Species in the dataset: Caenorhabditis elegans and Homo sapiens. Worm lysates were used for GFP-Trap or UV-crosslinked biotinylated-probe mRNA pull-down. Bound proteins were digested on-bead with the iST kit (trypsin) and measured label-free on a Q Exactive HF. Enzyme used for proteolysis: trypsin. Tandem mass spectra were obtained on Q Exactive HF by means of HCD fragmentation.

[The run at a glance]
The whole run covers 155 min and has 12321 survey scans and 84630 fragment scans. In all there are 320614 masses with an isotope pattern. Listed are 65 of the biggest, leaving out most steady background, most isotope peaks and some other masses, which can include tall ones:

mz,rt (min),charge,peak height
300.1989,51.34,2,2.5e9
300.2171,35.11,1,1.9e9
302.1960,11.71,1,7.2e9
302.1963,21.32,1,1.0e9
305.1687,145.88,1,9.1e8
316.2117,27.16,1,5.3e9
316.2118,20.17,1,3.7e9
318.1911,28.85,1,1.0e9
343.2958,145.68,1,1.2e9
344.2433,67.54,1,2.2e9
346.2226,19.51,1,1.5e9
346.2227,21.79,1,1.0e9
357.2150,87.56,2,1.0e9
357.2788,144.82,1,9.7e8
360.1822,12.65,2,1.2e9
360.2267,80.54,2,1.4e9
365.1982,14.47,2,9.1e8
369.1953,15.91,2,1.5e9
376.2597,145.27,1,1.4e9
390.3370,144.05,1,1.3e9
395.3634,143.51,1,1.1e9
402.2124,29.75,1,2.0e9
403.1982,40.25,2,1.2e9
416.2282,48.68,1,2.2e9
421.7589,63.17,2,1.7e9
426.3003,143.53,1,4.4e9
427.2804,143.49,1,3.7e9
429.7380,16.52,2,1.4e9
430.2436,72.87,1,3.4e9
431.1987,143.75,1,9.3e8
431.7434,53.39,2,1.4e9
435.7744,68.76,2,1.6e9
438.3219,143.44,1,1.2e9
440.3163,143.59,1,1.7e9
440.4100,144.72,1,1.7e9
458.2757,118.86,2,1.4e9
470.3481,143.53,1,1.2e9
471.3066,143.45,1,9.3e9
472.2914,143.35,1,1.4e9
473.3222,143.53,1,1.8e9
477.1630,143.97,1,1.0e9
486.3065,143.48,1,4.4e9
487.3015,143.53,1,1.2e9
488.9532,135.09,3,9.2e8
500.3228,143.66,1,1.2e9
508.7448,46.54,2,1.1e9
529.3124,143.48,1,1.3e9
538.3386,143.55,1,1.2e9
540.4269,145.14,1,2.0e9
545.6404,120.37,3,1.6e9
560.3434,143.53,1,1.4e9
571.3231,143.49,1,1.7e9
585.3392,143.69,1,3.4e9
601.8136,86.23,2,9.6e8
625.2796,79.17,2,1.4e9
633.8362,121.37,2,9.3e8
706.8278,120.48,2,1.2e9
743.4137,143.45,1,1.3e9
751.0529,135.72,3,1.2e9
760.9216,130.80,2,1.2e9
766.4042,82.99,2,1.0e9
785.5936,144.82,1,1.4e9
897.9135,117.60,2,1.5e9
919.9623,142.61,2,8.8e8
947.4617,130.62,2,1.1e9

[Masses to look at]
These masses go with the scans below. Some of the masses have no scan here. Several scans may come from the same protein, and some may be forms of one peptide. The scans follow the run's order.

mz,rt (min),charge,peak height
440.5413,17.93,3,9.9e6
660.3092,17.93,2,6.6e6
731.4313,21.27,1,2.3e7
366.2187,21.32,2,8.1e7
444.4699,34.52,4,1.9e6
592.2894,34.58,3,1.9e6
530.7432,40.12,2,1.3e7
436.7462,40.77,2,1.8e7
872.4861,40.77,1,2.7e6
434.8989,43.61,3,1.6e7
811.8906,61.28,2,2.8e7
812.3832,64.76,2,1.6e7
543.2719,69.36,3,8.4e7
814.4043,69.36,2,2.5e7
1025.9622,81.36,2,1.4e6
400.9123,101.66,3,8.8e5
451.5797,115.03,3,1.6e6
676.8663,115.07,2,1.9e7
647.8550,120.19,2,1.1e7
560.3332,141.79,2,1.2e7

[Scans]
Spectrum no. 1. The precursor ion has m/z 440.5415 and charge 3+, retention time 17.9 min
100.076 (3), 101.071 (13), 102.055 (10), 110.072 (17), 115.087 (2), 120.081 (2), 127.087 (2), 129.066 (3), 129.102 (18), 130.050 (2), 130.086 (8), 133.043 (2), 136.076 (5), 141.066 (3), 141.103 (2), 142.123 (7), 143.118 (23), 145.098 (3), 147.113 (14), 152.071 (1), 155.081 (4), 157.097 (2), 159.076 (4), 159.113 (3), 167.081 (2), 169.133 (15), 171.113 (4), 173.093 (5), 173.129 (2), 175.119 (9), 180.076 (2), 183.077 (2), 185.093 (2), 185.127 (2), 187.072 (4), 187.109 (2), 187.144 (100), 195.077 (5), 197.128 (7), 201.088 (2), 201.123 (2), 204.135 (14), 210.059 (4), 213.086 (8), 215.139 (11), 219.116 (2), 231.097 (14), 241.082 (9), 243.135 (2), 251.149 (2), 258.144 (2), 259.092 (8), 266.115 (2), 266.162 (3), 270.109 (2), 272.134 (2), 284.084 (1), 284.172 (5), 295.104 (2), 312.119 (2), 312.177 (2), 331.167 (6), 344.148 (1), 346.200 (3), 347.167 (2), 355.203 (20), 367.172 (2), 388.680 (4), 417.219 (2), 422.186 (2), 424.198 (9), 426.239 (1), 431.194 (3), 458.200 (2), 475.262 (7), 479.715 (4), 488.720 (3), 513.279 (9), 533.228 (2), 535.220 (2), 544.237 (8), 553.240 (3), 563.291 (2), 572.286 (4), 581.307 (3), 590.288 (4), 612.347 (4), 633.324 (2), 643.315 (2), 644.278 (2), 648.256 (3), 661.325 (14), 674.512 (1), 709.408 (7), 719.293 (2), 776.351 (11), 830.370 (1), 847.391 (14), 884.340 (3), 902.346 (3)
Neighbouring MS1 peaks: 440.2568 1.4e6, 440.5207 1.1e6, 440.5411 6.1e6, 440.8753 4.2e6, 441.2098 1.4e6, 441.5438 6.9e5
Fragment assignments: 147.113 [y1], 204.135 [y2], 475.262 [y4], 590.288 [y5], 661.325 [y6], 331.167 [y6++], 776.351 [y7], 388.680 [y7++], 847.391 [y8], 424.198 [y8++], 488.720 [y9++], 553.240 [y10++], 215.139 [b2], 129.102 [y1-H2O], 130.086 [y1-NH3], 187.109 [y2-NH3], 643.315 [y6-H2O], 830.370 [y8-NH3], 479.715 [y9-H2O++], 544.237 [y10-H2O++], 197.128 [b2-H2O], 187.144 [a2], 159.076 [internal AD-CO], 173.093 [internal EA-CO], 183.077 [internal EA-H2O], 187.072 [internal AD], 201.088 [internal EA], 231.097 [internal EE-CO], 241.082 [internal EE-H2O], 243.135 [internal IE], 259.092 [internal EE], 272.134 [internal DR], 458.200 [internal DADR], 102.055 [immonium E]
Putative IDs:
1. TIEEADADRDGK (99%)
Source protein: EF-hand domain-containing protein (chpf-1, Q23643)

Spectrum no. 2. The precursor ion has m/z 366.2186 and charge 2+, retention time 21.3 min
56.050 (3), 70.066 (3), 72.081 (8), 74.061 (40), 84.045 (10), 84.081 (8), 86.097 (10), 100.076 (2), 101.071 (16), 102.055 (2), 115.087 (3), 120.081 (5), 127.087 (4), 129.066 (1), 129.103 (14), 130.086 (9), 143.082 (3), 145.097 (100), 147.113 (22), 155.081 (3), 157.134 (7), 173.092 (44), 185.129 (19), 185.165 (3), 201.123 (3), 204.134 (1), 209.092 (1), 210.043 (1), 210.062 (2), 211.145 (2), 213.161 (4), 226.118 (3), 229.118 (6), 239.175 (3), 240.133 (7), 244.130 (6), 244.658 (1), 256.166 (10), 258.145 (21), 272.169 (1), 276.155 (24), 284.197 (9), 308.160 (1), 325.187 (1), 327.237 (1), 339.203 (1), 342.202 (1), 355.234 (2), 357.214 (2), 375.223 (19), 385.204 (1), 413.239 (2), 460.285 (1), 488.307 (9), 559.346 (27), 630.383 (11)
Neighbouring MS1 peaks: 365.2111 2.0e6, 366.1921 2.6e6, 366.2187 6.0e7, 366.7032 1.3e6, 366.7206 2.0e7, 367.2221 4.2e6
Fragment assignments: 147.113 [y1], 276.155 [y2], 375.223 [y3], 488.307 [y4], 244.658 [y4++], 559.346 [y5], 630.383 [y6], 173.092 [b2], 244.130 [b3], 357.214 [b4], 129.103 [y1-H2O], 130.086 [y1-NH3], 258.145 [y2-H2O], 155.081 [b2-H2O], 226.118 [b3-H2O], 339.203 [b4-H2O], 74.061 [a1], 145.097 [a2], 115.087 [internal AA-CO], 143.082 [internal AA], 157.134 [internal AL-CO], 185.129 [internal AL], 185.165 [internal LV-CO], 201.123 [internal VE-CO], 213.161 [internal LV], 229.118 [internal VE], 256.166 [internal AAL], 284.197 [internal ALV], 342.202 [internal LVE], 355.234 [internal AALV], 413.239 [internal ALVE], 72.081 [immonium V], 84.045 [immonium E-H2O], 84.081 [immonium K-NH3], 86.097 [immonium L/I], 102.055 [immonium E]
Putative IDs:
1. TAALVEK (99%)
Source protein: Elongation factor 2 (eef-2, P29691)

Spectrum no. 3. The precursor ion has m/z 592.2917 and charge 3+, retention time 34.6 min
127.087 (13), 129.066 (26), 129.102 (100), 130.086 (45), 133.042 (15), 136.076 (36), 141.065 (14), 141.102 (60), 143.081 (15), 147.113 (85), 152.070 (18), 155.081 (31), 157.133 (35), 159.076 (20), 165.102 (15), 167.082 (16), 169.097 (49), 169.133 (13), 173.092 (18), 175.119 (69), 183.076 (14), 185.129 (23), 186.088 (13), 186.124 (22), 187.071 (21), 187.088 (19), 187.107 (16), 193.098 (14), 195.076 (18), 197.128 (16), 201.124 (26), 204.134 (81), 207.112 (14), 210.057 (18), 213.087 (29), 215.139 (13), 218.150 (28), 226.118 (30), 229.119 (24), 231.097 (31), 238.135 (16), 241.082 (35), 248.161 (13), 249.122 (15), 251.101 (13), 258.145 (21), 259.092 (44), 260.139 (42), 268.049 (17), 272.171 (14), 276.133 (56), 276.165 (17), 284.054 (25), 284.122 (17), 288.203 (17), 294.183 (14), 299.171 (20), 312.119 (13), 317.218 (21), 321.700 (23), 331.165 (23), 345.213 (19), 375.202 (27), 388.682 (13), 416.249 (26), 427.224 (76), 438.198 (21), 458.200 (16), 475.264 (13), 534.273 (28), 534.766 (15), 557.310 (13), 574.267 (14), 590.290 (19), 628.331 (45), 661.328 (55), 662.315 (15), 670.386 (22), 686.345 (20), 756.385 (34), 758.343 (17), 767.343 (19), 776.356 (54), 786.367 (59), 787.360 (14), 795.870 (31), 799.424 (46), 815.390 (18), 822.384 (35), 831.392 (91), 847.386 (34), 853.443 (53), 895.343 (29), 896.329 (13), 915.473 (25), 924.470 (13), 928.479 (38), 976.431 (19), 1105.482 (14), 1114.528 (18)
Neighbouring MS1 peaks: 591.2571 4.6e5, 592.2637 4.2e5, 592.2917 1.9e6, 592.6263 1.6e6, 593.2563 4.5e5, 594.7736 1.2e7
Compared with scan 1, this peptide measures about 455.25 Da heavier. Shared peaks include that scan's y2, y4, y5, y6, y6++, y7, y7++ and y8. Moved by the same mass: that scan's b2 to 670.386 (b6 here).
Fragment assignments: 147.113 [y1], 204.134 [y2], 475.264 [y4], 238.135 [y4++], 590.290 [y5], 661.328 [y6], 331.165 [y6++], 776.356 [y7], 388.682 [y7++], 847.386 [y8], 976.431 [y9], 1105.482 [y10], 795.870 [y14++], 831.392 [y15++], 185.129 [b2], 557.310 [b5], 670.386 [b6], 799.424 [b7], 928.479 [b8], 1114.528 [b10], 786.367 [b14++], 129.102 [y1-H2O], 130.086 [y1-NH3], 186.124 [y2-H2O], 187.107 [y2-NH3], 758.343 [y7-H2O], 787.360 [y14-NH3++], 822.384 [y15-H2O++], 157.133 [a2], 458.200 [internal DADR]
Putative IDs:
1. IADRTIEEADADRDGK (99%)
Source protein: EF-hand domain-containing protein (chpf-1, Q23643)

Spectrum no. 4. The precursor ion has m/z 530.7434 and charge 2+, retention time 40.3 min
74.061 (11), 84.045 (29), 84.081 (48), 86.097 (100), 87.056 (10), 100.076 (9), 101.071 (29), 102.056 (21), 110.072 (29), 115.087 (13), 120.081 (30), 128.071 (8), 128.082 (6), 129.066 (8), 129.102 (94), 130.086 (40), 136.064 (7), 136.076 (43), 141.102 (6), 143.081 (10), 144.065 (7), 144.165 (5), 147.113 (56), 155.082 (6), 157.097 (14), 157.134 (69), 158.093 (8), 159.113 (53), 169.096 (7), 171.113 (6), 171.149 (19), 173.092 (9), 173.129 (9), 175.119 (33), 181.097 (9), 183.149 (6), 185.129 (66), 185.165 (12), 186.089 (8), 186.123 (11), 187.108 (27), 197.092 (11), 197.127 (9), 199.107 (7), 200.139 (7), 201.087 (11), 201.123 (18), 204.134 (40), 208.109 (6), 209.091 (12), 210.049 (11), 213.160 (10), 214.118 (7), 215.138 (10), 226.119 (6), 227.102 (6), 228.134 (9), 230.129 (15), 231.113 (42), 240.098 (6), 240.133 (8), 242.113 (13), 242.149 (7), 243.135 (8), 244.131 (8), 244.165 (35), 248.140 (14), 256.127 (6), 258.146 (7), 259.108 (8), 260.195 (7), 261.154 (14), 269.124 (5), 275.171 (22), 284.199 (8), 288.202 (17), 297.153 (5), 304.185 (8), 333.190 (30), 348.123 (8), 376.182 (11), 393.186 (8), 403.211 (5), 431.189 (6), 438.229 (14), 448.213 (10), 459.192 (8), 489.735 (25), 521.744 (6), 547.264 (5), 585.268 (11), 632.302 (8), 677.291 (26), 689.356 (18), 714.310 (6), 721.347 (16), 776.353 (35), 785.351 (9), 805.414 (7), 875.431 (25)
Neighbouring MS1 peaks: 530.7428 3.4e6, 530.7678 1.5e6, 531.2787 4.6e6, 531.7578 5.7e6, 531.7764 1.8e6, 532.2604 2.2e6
Fragment assignments: 147.113 [y1], 204.134 [y2], 275.171 [y3], 438.229 [y4], 585.268 [y5], 714.310 [y6], 785.351 [y7], 129.102 [y1-H2O], 130.086 [y1-NH3], 186.123 [y2-H2O], 187.108 [y2-NH3], 258.146 [y3-NH3], 721.347 [y7-CH4SO], 259.108 [b2-NH3], 459.192 [b4-NH3], 101.071 [a1], 248.140 [a2], 521.744 [parent-H2O++], 348.123 [internal AEM(+15.99)], 84.045 [immonium E-H2O], 84.081 [immonium K-NH3], 102.056 [immonium E], 120.081 [immonium F], 136.076 [immonium Y]
Putative IDs:
1. QFAEM(+15.99)YAGK (99%)
Source protein: Elongation factor 2 (eef-2, P29691)
Likely co-fragmented peptide: ALVVNDDGTR, charge 2, m/z 530.28; its peaks: 175.119 [y1], 185.129 [b2], 284.199 [b3], 333.190 [y3], 448.213 [y4], 776.353 [y7]

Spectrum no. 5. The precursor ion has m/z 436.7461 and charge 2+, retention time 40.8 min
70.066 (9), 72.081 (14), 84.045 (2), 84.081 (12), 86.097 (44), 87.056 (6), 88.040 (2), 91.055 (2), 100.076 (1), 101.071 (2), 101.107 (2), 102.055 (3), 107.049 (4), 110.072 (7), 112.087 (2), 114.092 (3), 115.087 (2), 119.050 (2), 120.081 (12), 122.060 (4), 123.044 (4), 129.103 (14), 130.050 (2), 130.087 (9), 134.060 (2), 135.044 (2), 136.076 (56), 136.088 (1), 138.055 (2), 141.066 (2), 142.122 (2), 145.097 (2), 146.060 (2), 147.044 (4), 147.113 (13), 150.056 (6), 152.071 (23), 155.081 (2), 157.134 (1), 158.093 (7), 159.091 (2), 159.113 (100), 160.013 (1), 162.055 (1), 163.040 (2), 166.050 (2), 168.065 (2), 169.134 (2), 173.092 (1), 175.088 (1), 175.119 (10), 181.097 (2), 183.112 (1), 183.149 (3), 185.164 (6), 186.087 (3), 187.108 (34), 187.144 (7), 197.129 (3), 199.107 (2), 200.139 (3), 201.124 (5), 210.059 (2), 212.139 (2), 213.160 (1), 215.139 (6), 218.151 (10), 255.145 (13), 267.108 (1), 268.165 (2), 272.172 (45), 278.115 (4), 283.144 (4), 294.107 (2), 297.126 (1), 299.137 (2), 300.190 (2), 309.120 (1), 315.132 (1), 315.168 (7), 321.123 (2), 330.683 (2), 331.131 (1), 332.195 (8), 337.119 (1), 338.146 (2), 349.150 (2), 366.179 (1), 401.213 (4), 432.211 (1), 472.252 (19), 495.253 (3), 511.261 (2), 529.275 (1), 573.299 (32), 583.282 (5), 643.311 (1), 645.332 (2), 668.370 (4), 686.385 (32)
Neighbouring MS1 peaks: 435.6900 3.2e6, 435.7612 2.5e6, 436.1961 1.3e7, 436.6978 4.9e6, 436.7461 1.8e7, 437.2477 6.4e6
Fragment assignments: 175.119 [y1], 272.172 [y2], 401.213 [y3], 472.252 [y4], 573.299 [y5], 686.385 [y6], 187.108 [b2], 300.190 [b3], 158.093 [y1-NH3], 255.145 [y2-NH3], 668.370 [y6-H2O], 159.113 [a2], 145.097 [internal TA-CO], 155.081 [internal TA-H2O], 173.092 [internal TA], 185.164 [internal VL-CO], 187.144 [internal LT-CO], 197.129 [internal LT-H2O], 213.160 [internal VL], 215.139 [internal LT], 70.066 [immonium P], 72.081 [immonium V], 84.045 [immonium E-H2O], 86.097 [immonium L/I], 102.055 [immonium E], 112.087 [immonium R-NH3]
Putative IDs:
1. SVLTAEPR (99%)
Source protein: Elongation factor 2 (eef-2, P29691)

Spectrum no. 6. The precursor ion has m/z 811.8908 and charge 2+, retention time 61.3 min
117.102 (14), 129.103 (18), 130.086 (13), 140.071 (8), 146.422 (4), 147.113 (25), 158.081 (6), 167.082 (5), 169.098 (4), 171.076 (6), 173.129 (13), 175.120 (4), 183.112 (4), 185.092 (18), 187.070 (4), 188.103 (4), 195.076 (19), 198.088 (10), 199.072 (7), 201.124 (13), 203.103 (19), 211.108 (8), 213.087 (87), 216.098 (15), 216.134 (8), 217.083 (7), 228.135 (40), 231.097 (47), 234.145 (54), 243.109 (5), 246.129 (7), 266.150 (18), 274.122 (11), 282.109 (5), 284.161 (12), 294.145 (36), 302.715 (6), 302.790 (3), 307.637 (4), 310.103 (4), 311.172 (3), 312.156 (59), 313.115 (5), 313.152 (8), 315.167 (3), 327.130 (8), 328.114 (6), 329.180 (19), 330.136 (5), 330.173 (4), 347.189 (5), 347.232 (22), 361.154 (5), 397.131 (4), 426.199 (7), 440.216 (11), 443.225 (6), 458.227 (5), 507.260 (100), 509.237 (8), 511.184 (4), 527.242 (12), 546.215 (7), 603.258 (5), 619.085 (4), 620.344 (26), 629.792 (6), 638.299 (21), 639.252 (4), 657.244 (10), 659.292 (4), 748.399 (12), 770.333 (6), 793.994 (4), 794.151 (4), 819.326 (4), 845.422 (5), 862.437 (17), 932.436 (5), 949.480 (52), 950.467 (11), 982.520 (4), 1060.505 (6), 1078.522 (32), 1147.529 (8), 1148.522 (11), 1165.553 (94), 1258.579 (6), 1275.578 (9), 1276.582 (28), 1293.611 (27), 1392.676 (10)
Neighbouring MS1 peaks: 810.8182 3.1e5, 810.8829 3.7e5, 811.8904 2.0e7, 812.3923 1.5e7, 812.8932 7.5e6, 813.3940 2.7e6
Fragment assignments: 147.113 [y1], 234.145 [y2], 347.232 [y3], 507.260 [y4], 620.344 [y5], 748.399 [y6], 862.437 [y7], 949.480 [y8], 1078.522 [y9], 1165.553 [y10], 1293.611 [y11], 1392.676 [y12], 231.097 [b2], 458.227 [b4], 129.103 [y1-H2O], 130.086 [y1-NH3], 216.134 [y2-H2O], 845.422 [y7-NH3], 1060.505 [y9-H2O], 1148.522 [y10-NH3], 1276.582 [y11-NH3], 638.299 [y11-H2O++], 213.087 [b2-H2O], 312.156 [b3-H2O], 440.216 [b4-H2O], 527.242 [b5-H2O], 203.103 [a2], 173.129 [internal TV-CO], 183.112 [internal TV-H2O], 188.103 [internal QS-CO], 198.088 [internal QS-H2O], 199.072 [internal SE-H2O], 201.124 [internal TV], 216.098 [internal QS], 217.083 [internal SE], 228.135 [internal VQ], 243.109 [internal NQ], 246.129 [internal IC(+57.02)-CO], 274.122 [internal IC(+57.02)], 311.172 [internal TVQ-H2O], 315.167 [internal VQS], 329.180 [internal TVQ], 361.154 [internal C(+57.02)LS], 443.225 [internal SNQI]
Putative IDs:
1. ETVQSESNQIC(+57.02)LSK (99%)
Source protein: Elongation factor 2 (eef-2, P29691)

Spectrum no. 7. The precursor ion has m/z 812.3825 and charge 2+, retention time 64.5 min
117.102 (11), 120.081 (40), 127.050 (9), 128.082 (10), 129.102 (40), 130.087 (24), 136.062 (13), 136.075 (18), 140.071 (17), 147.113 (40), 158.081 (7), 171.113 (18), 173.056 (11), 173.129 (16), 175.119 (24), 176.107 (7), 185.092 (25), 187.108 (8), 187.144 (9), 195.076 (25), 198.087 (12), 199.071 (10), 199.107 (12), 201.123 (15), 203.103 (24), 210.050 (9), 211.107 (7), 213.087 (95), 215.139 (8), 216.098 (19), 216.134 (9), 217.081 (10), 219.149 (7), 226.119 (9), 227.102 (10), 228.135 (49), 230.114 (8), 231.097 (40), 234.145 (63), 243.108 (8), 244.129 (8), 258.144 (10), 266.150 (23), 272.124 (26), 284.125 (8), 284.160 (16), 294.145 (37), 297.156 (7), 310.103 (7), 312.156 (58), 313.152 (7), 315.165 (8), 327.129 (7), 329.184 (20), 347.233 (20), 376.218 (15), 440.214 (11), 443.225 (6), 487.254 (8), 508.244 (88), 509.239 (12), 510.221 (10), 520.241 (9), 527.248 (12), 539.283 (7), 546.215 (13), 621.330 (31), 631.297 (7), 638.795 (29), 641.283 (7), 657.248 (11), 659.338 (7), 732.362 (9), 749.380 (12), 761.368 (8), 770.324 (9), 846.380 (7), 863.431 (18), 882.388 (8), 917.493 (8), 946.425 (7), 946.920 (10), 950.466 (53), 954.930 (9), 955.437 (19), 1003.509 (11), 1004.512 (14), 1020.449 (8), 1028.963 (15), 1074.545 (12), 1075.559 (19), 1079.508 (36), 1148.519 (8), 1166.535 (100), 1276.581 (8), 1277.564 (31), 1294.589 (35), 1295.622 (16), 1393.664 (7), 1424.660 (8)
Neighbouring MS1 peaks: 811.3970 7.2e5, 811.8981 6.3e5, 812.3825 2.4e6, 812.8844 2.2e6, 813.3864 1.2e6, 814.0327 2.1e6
Fragment assignments: none made
Putative IDs: no reliable match

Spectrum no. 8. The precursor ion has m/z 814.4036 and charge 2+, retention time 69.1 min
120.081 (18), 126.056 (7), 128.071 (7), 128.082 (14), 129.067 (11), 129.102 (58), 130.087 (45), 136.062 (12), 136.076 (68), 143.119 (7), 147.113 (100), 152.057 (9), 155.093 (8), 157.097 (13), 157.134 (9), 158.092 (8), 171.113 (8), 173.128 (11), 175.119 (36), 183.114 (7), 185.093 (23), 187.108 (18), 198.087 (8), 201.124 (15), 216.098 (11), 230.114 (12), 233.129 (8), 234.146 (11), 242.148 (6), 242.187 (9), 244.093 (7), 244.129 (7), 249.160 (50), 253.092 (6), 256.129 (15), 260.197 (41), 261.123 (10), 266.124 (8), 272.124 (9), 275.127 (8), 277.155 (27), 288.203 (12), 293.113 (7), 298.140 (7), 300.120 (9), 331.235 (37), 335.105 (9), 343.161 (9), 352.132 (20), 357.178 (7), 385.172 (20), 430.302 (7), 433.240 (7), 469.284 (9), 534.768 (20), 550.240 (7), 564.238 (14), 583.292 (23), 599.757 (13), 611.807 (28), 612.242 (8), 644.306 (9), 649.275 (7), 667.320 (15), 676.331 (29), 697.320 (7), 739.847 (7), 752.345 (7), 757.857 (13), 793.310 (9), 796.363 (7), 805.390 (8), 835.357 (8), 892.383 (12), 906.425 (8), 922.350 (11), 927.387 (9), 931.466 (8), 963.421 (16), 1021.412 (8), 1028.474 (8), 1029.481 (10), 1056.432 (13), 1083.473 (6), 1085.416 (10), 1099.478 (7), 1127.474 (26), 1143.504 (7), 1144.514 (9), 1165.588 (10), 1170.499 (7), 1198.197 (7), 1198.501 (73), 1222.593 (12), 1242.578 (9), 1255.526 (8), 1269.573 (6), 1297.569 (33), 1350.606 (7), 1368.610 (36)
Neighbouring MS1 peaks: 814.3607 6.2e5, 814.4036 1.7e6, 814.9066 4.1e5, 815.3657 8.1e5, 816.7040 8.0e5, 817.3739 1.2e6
Fragment assignments: 147.113 [y1], 260.197 [y2], 331.235 [y3], 430.302 [y4], 931.466 [y9], 534.768 [y10++], 1165.588 [y11], 583.292 [y11++], 1222.593 [y12], 611.807 [y12++], 676.331 [y13++], 757.857 [y14++], 277.155 [b2], 697.320 [b6], 927.387 [b8], 1056.432 [b9], 1127.474 [b10], 564.238 [b10++], 1198.501 [b11], 599.757 [b11++], 1297.569 [b12], 1368.610 [b13], 129.102 [y1-H2O], 130.087 [y1-NH3], 242.187 [y2-H2O], 667.320 [y13-H2O++], 1350.606 [b13-H2O], 249.160 [a2], 1170.499 [a11], 1269.573 [a12], 805.390 [parent-H2O++], 143.119 [internal AV-CO], 171.113 [internal AV], 242.148 [internal AAV], 253.092 [internal HD], 272.124 [internal EAA], 293.113 [internal YE], 136.076 [immonium Y]
Putative IDs:
1. LYEGPHDDEAAVAIK (99%)
Source protein: Elongation factor 2 (eef-2, P29691)

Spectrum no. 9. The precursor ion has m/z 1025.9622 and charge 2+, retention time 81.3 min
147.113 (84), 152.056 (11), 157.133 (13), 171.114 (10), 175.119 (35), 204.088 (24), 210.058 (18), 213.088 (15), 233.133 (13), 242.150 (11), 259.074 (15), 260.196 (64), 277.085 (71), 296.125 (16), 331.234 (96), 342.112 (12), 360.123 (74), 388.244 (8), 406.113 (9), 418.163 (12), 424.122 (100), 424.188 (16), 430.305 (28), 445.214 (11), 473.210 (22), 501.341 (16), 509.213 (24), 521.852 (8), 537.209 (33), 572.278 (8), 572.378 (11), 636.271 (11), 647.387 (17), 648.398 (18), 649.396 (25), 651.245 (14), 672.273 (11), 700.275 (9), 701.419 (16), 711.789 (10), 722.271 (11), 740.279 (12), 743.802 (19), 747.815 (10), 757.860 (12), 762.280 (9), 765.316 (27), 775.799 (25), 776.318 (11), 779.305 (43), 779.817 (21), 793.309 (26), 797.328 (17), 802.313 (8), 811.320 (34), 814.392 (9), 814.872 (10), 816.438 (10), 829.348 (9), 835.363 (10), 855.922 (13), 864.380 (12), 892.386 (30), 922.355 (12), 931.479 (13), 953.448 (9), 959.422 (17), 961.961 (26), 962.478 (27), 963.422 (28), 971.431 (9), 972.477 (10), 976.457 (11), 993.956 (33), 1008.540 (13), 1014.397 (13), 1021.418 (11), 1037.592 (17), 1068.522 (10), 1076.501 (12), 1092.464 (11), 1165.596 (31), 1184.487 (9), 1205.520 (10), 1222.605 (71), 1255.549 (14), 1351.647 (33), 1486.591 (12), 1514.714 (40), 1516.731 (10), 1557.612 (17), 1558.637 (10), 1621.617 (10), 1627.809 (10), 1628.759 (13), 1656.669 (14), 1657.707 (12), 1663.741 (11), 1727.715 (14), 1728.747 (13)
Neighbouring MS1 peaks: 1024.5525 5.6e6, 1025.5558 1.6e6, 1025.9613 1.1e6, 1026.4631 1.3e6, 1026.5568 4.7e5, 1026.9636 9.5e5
Relative to scan 8, the neutral mass is about 423.12 Da heavier. Recurring here: that scan's y1, y2, y3, y4, y9, y11, y12 and y14++. Moved by the same mass, divided by the ion's charge: scan 8's b2 to 700.275 (b5 here), b10++ to 775.799 (b13++ here), b11 to 1621.617 (b14 here), b11++ to 811.320 (b14++ here).
Fragment assignments: 147.113 [y1], 260.196 [y2], 331.234 [y3], 430.305 [y4], 501.341 [y5], 572.378 [y6], 701.419 [y7], 816.438 [y8], 931.479 [y9], 1068.522 [y10], 1165.596 [y11], 1222.605 [y12], 1351.647 [y13], 1514.714 [y14], 757.860 [y14++], 1627.809 [y15], 814.392 [y15++], 277.085 [b2], 424.122 [b3], 537.209 [b4], 700.275 [b5], 740.279 [b12++], 775.799 [b13++], 1621.617 [b14], 811.320 [b14++], 213.088 [b2-CH4SO], 259.074 [b2-H2O], 360.123 [b3-CH4SO], 406.113 [b3-H2O], 473.210 [b4-CH4SO], 636.271 [b5-CH4SO], 765.316 [b6-CH4SO], 1486.591 [b13-CH4SO], 1557.612 [b14-CH4SO], 802.313 [b14-H2O++], 1727.715 [b16-CH4SO], 509.213 [a4], 672.273 [a5], 993.956 [parent-CH4SO++], 171.114 [internal AV], 242.150 [internal AAV], 424.188 [internal M(+15.99)LY]
Putative IDs:
1. M(+15.99)EM(+15.99)LYEGPHDDEAAVAIK (99%)
Source protein: Elongation factor 2 (eef-2, P29691)

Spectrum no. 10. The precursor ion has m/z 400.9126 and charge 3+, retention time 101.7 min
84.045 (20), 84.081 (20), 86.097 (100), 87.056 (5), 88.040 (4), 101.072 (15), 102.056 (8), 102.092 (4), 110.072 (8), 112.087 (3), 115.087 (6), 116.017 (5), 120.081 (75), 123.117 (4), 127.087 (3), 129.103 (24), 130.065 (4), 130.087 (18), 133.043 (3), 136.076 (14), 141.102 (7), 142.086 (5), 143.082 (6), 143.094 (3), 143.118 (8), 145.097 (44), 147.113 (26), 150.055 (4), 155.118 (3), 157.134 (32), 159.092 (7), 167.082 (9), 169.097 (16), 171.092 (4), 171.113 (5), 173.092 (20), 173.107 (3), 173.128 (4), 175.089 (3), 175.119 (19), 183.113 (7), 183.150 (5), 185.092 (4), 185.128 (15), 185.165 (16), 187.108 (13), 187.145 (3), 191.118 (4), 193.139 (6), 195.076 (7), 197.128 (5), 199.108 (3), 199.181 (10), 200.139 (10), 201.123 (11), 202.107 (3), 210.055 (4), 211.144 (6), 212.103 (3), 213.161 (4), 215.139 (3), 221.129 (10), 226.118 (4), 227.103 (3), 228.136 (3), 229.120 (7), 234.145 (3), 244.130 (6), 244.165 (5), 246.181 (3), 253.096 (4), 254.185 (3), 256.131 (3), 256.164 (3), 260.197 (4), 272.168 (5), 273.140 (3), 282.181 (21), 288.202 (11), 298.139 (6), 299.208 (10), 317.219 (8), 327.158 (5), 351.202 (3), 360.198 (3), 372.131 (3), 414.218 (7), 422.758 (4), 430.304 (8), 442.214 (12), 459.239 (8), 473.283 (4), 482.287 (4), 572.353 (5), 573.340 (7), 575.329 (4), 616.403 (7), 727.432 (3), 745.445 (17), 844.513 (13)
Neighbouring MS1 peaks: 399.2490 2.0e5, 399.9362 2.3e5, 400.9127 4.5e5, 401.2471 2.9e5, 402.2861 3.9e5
Against scan 2, this peptide measures about 469.29 Da heavier. Shared peaks include that scan's b2, b3 and y1. Shifted by that mass: that scan's y2 to 745.445 (y6 here), y3 to 844.513 (y7 here).
Fragment assignments: 147.113 [y1], 260.197 [y2], 317.219 [y3], 430.304 [y4], 616.403 [y5], 745.445 [y6], 844.513 [y7], 422.758 [y7++], 173.092 [b2], 244.130 [b3], 129.103 [y1-H2O], 130.087 [y1-NH3], 299.208 [y3-H2O], 727.432 [y6-H2O], 226.118 [b3-H2O], 145.097 [a2], 256.164 [internal AAL], 84.045 [immonium E-H2O], 84.081 [immonium K-NH3], 86.097 [immonium L/I], 102.056 [immonium E]
Putative IDs:
1. TAALVEK(+58.01)LGIK (75%)
Source protein: Elongation factor 2 (eef-2, P29691), if the peptide is right

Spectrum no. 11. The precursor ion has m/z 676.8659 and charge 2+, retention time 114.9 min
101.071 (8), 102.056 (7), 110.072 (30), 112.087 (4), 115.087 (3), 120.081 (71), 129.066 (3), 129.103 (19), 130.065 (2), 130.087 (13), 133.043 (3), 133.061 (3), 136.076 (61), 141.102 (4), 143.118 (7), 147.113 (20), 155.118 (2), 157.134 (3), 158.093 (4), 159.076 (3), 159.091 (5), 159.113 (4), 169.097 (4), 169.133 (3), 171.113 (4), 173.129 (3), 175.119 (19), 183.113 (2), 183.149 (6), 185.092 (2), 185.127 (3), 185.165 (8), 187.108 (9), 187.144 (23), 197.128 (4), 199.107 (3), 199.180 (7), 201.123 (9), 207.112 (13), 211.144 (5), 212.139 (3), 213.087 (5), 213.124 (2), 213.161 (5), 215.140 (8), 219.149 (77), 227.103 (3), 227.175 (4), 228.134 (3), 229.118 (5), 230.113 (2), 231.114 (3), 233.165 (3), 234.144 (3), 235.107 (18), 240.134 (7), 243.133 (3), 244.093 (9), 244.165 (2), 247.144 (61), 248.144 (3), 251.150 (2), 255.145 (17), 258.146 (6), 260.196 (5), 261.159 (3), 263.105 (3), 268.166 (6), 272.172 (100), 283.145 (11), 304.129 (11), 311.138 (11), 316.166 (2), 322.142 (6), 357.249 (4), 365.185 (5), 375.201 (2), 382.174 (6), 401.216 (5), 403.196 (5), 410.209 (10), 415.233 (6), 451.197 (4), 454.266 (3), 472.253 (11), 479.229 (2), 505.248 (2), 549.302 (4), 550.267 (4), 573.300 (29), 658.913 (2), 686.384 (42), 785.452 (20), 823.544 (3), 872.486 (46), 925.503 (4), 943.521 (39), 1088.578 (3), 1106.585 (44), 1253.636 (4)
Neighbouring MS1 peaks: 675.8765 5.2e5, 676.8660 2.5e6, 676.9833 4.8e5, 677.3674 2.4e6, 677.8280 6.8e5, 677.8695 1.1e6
Relative to scan 5, the neutral mass is about 480.24 Da heavier. Shared peaks include that scan's y1, y2, y3, y4, y5 and y6.
Fragment assignments: 175.119 [y1], 272.172 [y2], 401.216 [y3], 472.253 [y4], 573.300 [y5], 686.384 [y6], 785.452 [y7], 872.486 [y8], 943.521 [y9], 1106.585 [y10], 247.144 [b2], 410.209 [b3], 158.093 [y1-NH3], 255.145 [y2-NH3], 925.503 [y9-H2O], 1088.578 [y10-H2O], 550.267 [b5-H2O], 219.149 [a2], 159.076 [internal AS], 159.113 [internal SV-CO], 169.097 [internal SV-H2O], 185.165 [internal VL-CO], 187.108 [internal SV], 187.144 [internal LT-CO], 197.128 [internal LT-H2O], 199.107 [internal EP-CO], 207.112 [internal YA-CO], 213.161 [internal VL], 215.140 [internal LT], 227.103 [internal EP], 235.107 [internal YA], 240.134 [internal ASV-H2O], 258.146 [internal ASV], 283.145 [internal FY-CO], 304.129 [internal YAS-H2O], 311.138 [internal FY], 322.142 [internal YAS], 382.174 [internal FYA], 102.056 [immonium E], 112.087 [immonium R-NH3], 120.081 [immonium F], 136.076 [immonium Y]
Putative IDs:
1. VFYASVLTAEPR (99%)
Source protein: Elongation factor 2 (eef-2, P29691)

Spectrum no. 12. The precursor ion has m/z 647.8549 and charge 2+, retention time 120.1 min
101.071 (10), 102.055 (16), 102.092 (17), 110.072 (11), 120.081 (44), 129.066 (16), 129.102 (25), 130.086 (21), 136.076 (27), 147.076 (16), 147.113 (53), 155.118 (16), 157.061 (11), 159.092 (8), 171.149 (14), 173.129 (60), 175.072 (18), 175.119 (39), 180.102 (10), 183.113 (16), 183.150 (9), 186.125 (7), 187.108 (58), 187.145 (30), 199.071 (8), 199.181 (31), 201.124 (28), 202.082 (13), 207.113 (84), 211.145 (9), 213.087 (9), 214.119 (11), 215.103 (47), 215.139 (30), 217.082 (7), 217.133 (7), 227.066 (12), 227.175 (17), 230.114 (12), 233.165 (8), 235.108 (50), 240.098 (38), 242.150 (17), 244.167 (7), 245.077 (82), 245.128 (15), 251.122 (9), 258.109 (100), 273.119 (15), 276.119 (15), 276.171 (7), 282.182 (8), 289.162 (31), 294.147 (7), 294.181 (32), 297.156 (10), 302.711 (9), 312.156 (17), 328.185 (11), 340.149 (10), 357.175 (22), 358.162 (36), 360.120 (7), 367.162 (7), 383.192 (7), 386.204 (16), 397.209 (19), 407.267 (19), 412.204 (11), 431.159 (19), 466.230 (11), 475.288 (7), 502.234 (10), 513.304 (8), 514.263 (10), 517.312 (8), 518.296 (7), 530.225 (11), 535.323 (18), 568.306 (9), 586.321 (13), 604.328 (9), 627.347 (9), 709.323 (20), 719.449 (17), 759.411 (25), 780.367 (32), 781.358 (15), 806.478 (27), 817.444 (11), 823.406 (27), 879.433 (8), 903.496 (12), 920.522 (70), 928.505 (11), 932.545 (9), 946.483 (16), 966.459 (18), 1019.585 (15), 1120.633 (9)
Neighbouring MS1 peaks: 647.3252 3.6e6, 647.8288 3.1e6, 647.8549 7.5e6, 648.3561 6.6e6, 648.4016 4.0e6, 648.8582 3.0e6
Fragment assignments: 147.113 [y1], 294.181 [y2], 407.267 [y3], 535.323 [y4], 719.449 [y6], 806.478 [y7], 920.522 [y8], 1019.585 [y9], 1120.633 [y10], 175.072 [b2], 276.119 [b3], 129.102 [y1-H2O], 130.086 [y1-NH3], 276.171 [y2-H2O], 517.312 [y4-H2O], 518.296 [y4-NH3], 903.496 [y8-NH3], 157.061 [b2-H2O], 258.109 [b3-H2O], 357.175 [b4-H2O], 147.076 [a2], 273.119 [internal NSA], 386.204 [internal NSAL], 101.071 [immonium Q], 120.081 [immonium F]
Putative IDs:
1. SSTVNSALQLFK (99%)
Source protein: Actin-related protein 2/3 complex subunit (arx-3, A0A3P6PCS5)

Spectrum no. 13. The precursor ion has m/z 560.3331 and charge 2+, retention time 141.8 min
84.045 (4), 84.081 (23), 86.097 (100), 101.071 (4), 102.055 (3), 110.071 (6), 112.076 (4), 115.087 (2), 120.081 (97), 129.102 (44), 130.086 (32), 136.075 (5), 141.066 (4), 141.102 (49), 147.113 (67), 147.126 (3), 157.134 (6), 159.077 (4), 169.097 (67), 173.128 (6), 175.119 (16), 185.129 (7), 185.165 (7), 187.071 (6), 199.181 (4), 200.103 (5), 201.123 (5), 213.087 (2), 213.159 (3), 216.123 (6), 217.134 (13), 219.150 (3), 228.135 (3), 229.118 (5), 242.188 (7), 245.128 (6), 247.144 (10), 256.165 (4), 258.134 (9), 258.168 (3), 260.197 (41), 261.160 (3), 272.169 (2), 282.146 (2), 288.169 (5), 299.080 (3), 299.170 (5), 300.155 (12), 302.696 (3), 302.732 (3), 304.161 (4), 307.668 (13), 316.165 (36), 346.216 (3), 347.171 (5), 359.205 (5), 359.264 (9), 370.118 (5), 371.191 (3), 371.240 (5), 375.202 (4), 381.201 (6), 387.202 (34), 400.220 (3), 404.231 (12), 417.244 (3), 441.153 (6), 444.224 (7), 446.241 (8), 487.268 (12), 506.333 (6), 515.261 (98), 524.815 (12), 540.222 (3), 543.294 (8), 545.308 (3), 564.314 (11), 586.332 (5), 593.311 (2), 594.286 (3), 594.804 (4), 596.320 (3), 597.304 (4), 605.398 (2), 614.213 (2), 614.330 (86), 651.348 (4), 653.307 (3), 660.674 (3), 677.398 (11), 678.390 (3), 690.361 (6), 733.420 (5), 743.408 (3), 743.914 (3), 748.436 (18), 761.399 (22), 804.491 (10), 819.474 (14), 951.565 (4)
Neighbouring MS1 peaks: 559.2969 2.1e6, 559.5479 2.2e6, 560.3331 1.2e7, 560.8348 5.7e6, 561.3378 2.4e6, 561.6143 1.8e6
Fragment assignments: 147.113 [y1], 260.197 [y2], 359.264 [y3], 804.491 [y7], 951.565 [y8], 524.815 [y9++], 169.097 [b2], 316.165 [b3], 761.399 [b7], 381.201 [b7++], 129.102 [y1-H2O], 130.086 [y1-NH3], 242.188 [y2-H2O], 141.102 [a2], 288.169 [a3], 185.165 [internal VL-CO], 213.159 [internal VL], 217.134 [internal PF-CO], 245.128 [internal PF], 446.241 [internal GKYP], 593.311 [internal PFGKY], 690.361 [internal PFGKYP], 84.081 [immonium K-NH3], 86.097 [immonium L/I], 120.081 [immonium F], 136.075 [immonium Y]
Putative IDs:
1. APFGKYPVLK (90%)
Source protein: glutathione transferase (gst-21, H2L0Q5)

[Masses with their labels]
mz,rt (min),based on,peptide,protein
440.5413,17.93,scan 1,TIEEADADRDGK,chpf-1
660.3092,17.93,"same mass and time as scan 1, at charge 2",TIEEADADRDGK,chpf-1
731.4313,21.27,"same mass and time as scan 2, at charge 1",TAALVEK,eef-2
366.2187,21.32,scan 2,TAALVEK,eef-2
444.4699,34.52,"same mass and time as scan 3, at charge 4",IADRTIEEADADRDGK,chpf-1
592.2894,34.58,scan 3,IADRTIEEADADRDGK,chpf-1
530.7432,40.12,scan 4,QFAEM(+15.99)YAGK,eef-2
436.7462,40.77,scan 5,SVLTAEPR,eef-2
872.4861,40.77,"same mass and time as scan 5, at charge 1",SVLTAEPR,eef-2
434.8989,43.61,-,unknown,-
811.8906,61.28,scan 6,ETVQSESNQIC(+57.02)LSK,eef-2
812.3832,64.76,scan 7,unknown,-
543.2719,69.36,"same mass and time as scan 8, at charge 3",LYEGPHDDEAAVAIK,eef-2
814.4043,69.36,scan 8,LYEGPHDDEAAVAIK,eef-2
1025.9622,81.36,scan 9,M(+15.99)EM(+15.99)LYEGPHDDEAAVAIK,eef-2
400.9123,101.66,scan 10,TAALVEK(+58.01)LGIK (uncertain),"eef-2, if the peptide is right"
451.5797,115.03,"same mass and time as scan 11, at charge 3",VFYASVLTAEPR,eef-2
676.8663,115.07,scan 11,VFYASVLTAEPR,eef-2
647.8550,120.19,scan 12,SSTVNSALQLFK,arx-3
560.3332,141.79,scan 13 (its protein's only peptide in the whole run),APFGKYPVLK,gst-21 (rests on one peptide)

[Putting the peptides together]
- Scans 1 and 3: 2 peptides of EF-hand domain-containing protein (chpf-1, Q23643). These scans cover residues 155-170 of its 195 residues.
- Scans 2, 4, 5, 6, 8, 9 and 11: 7 peptides of Elongation factor 2 (eef-2, P29691). These scans cover residues 238-246, 306-312, 363-380, 575-588 and 722-733 of its 852 residues. Scan 10 may belong here too.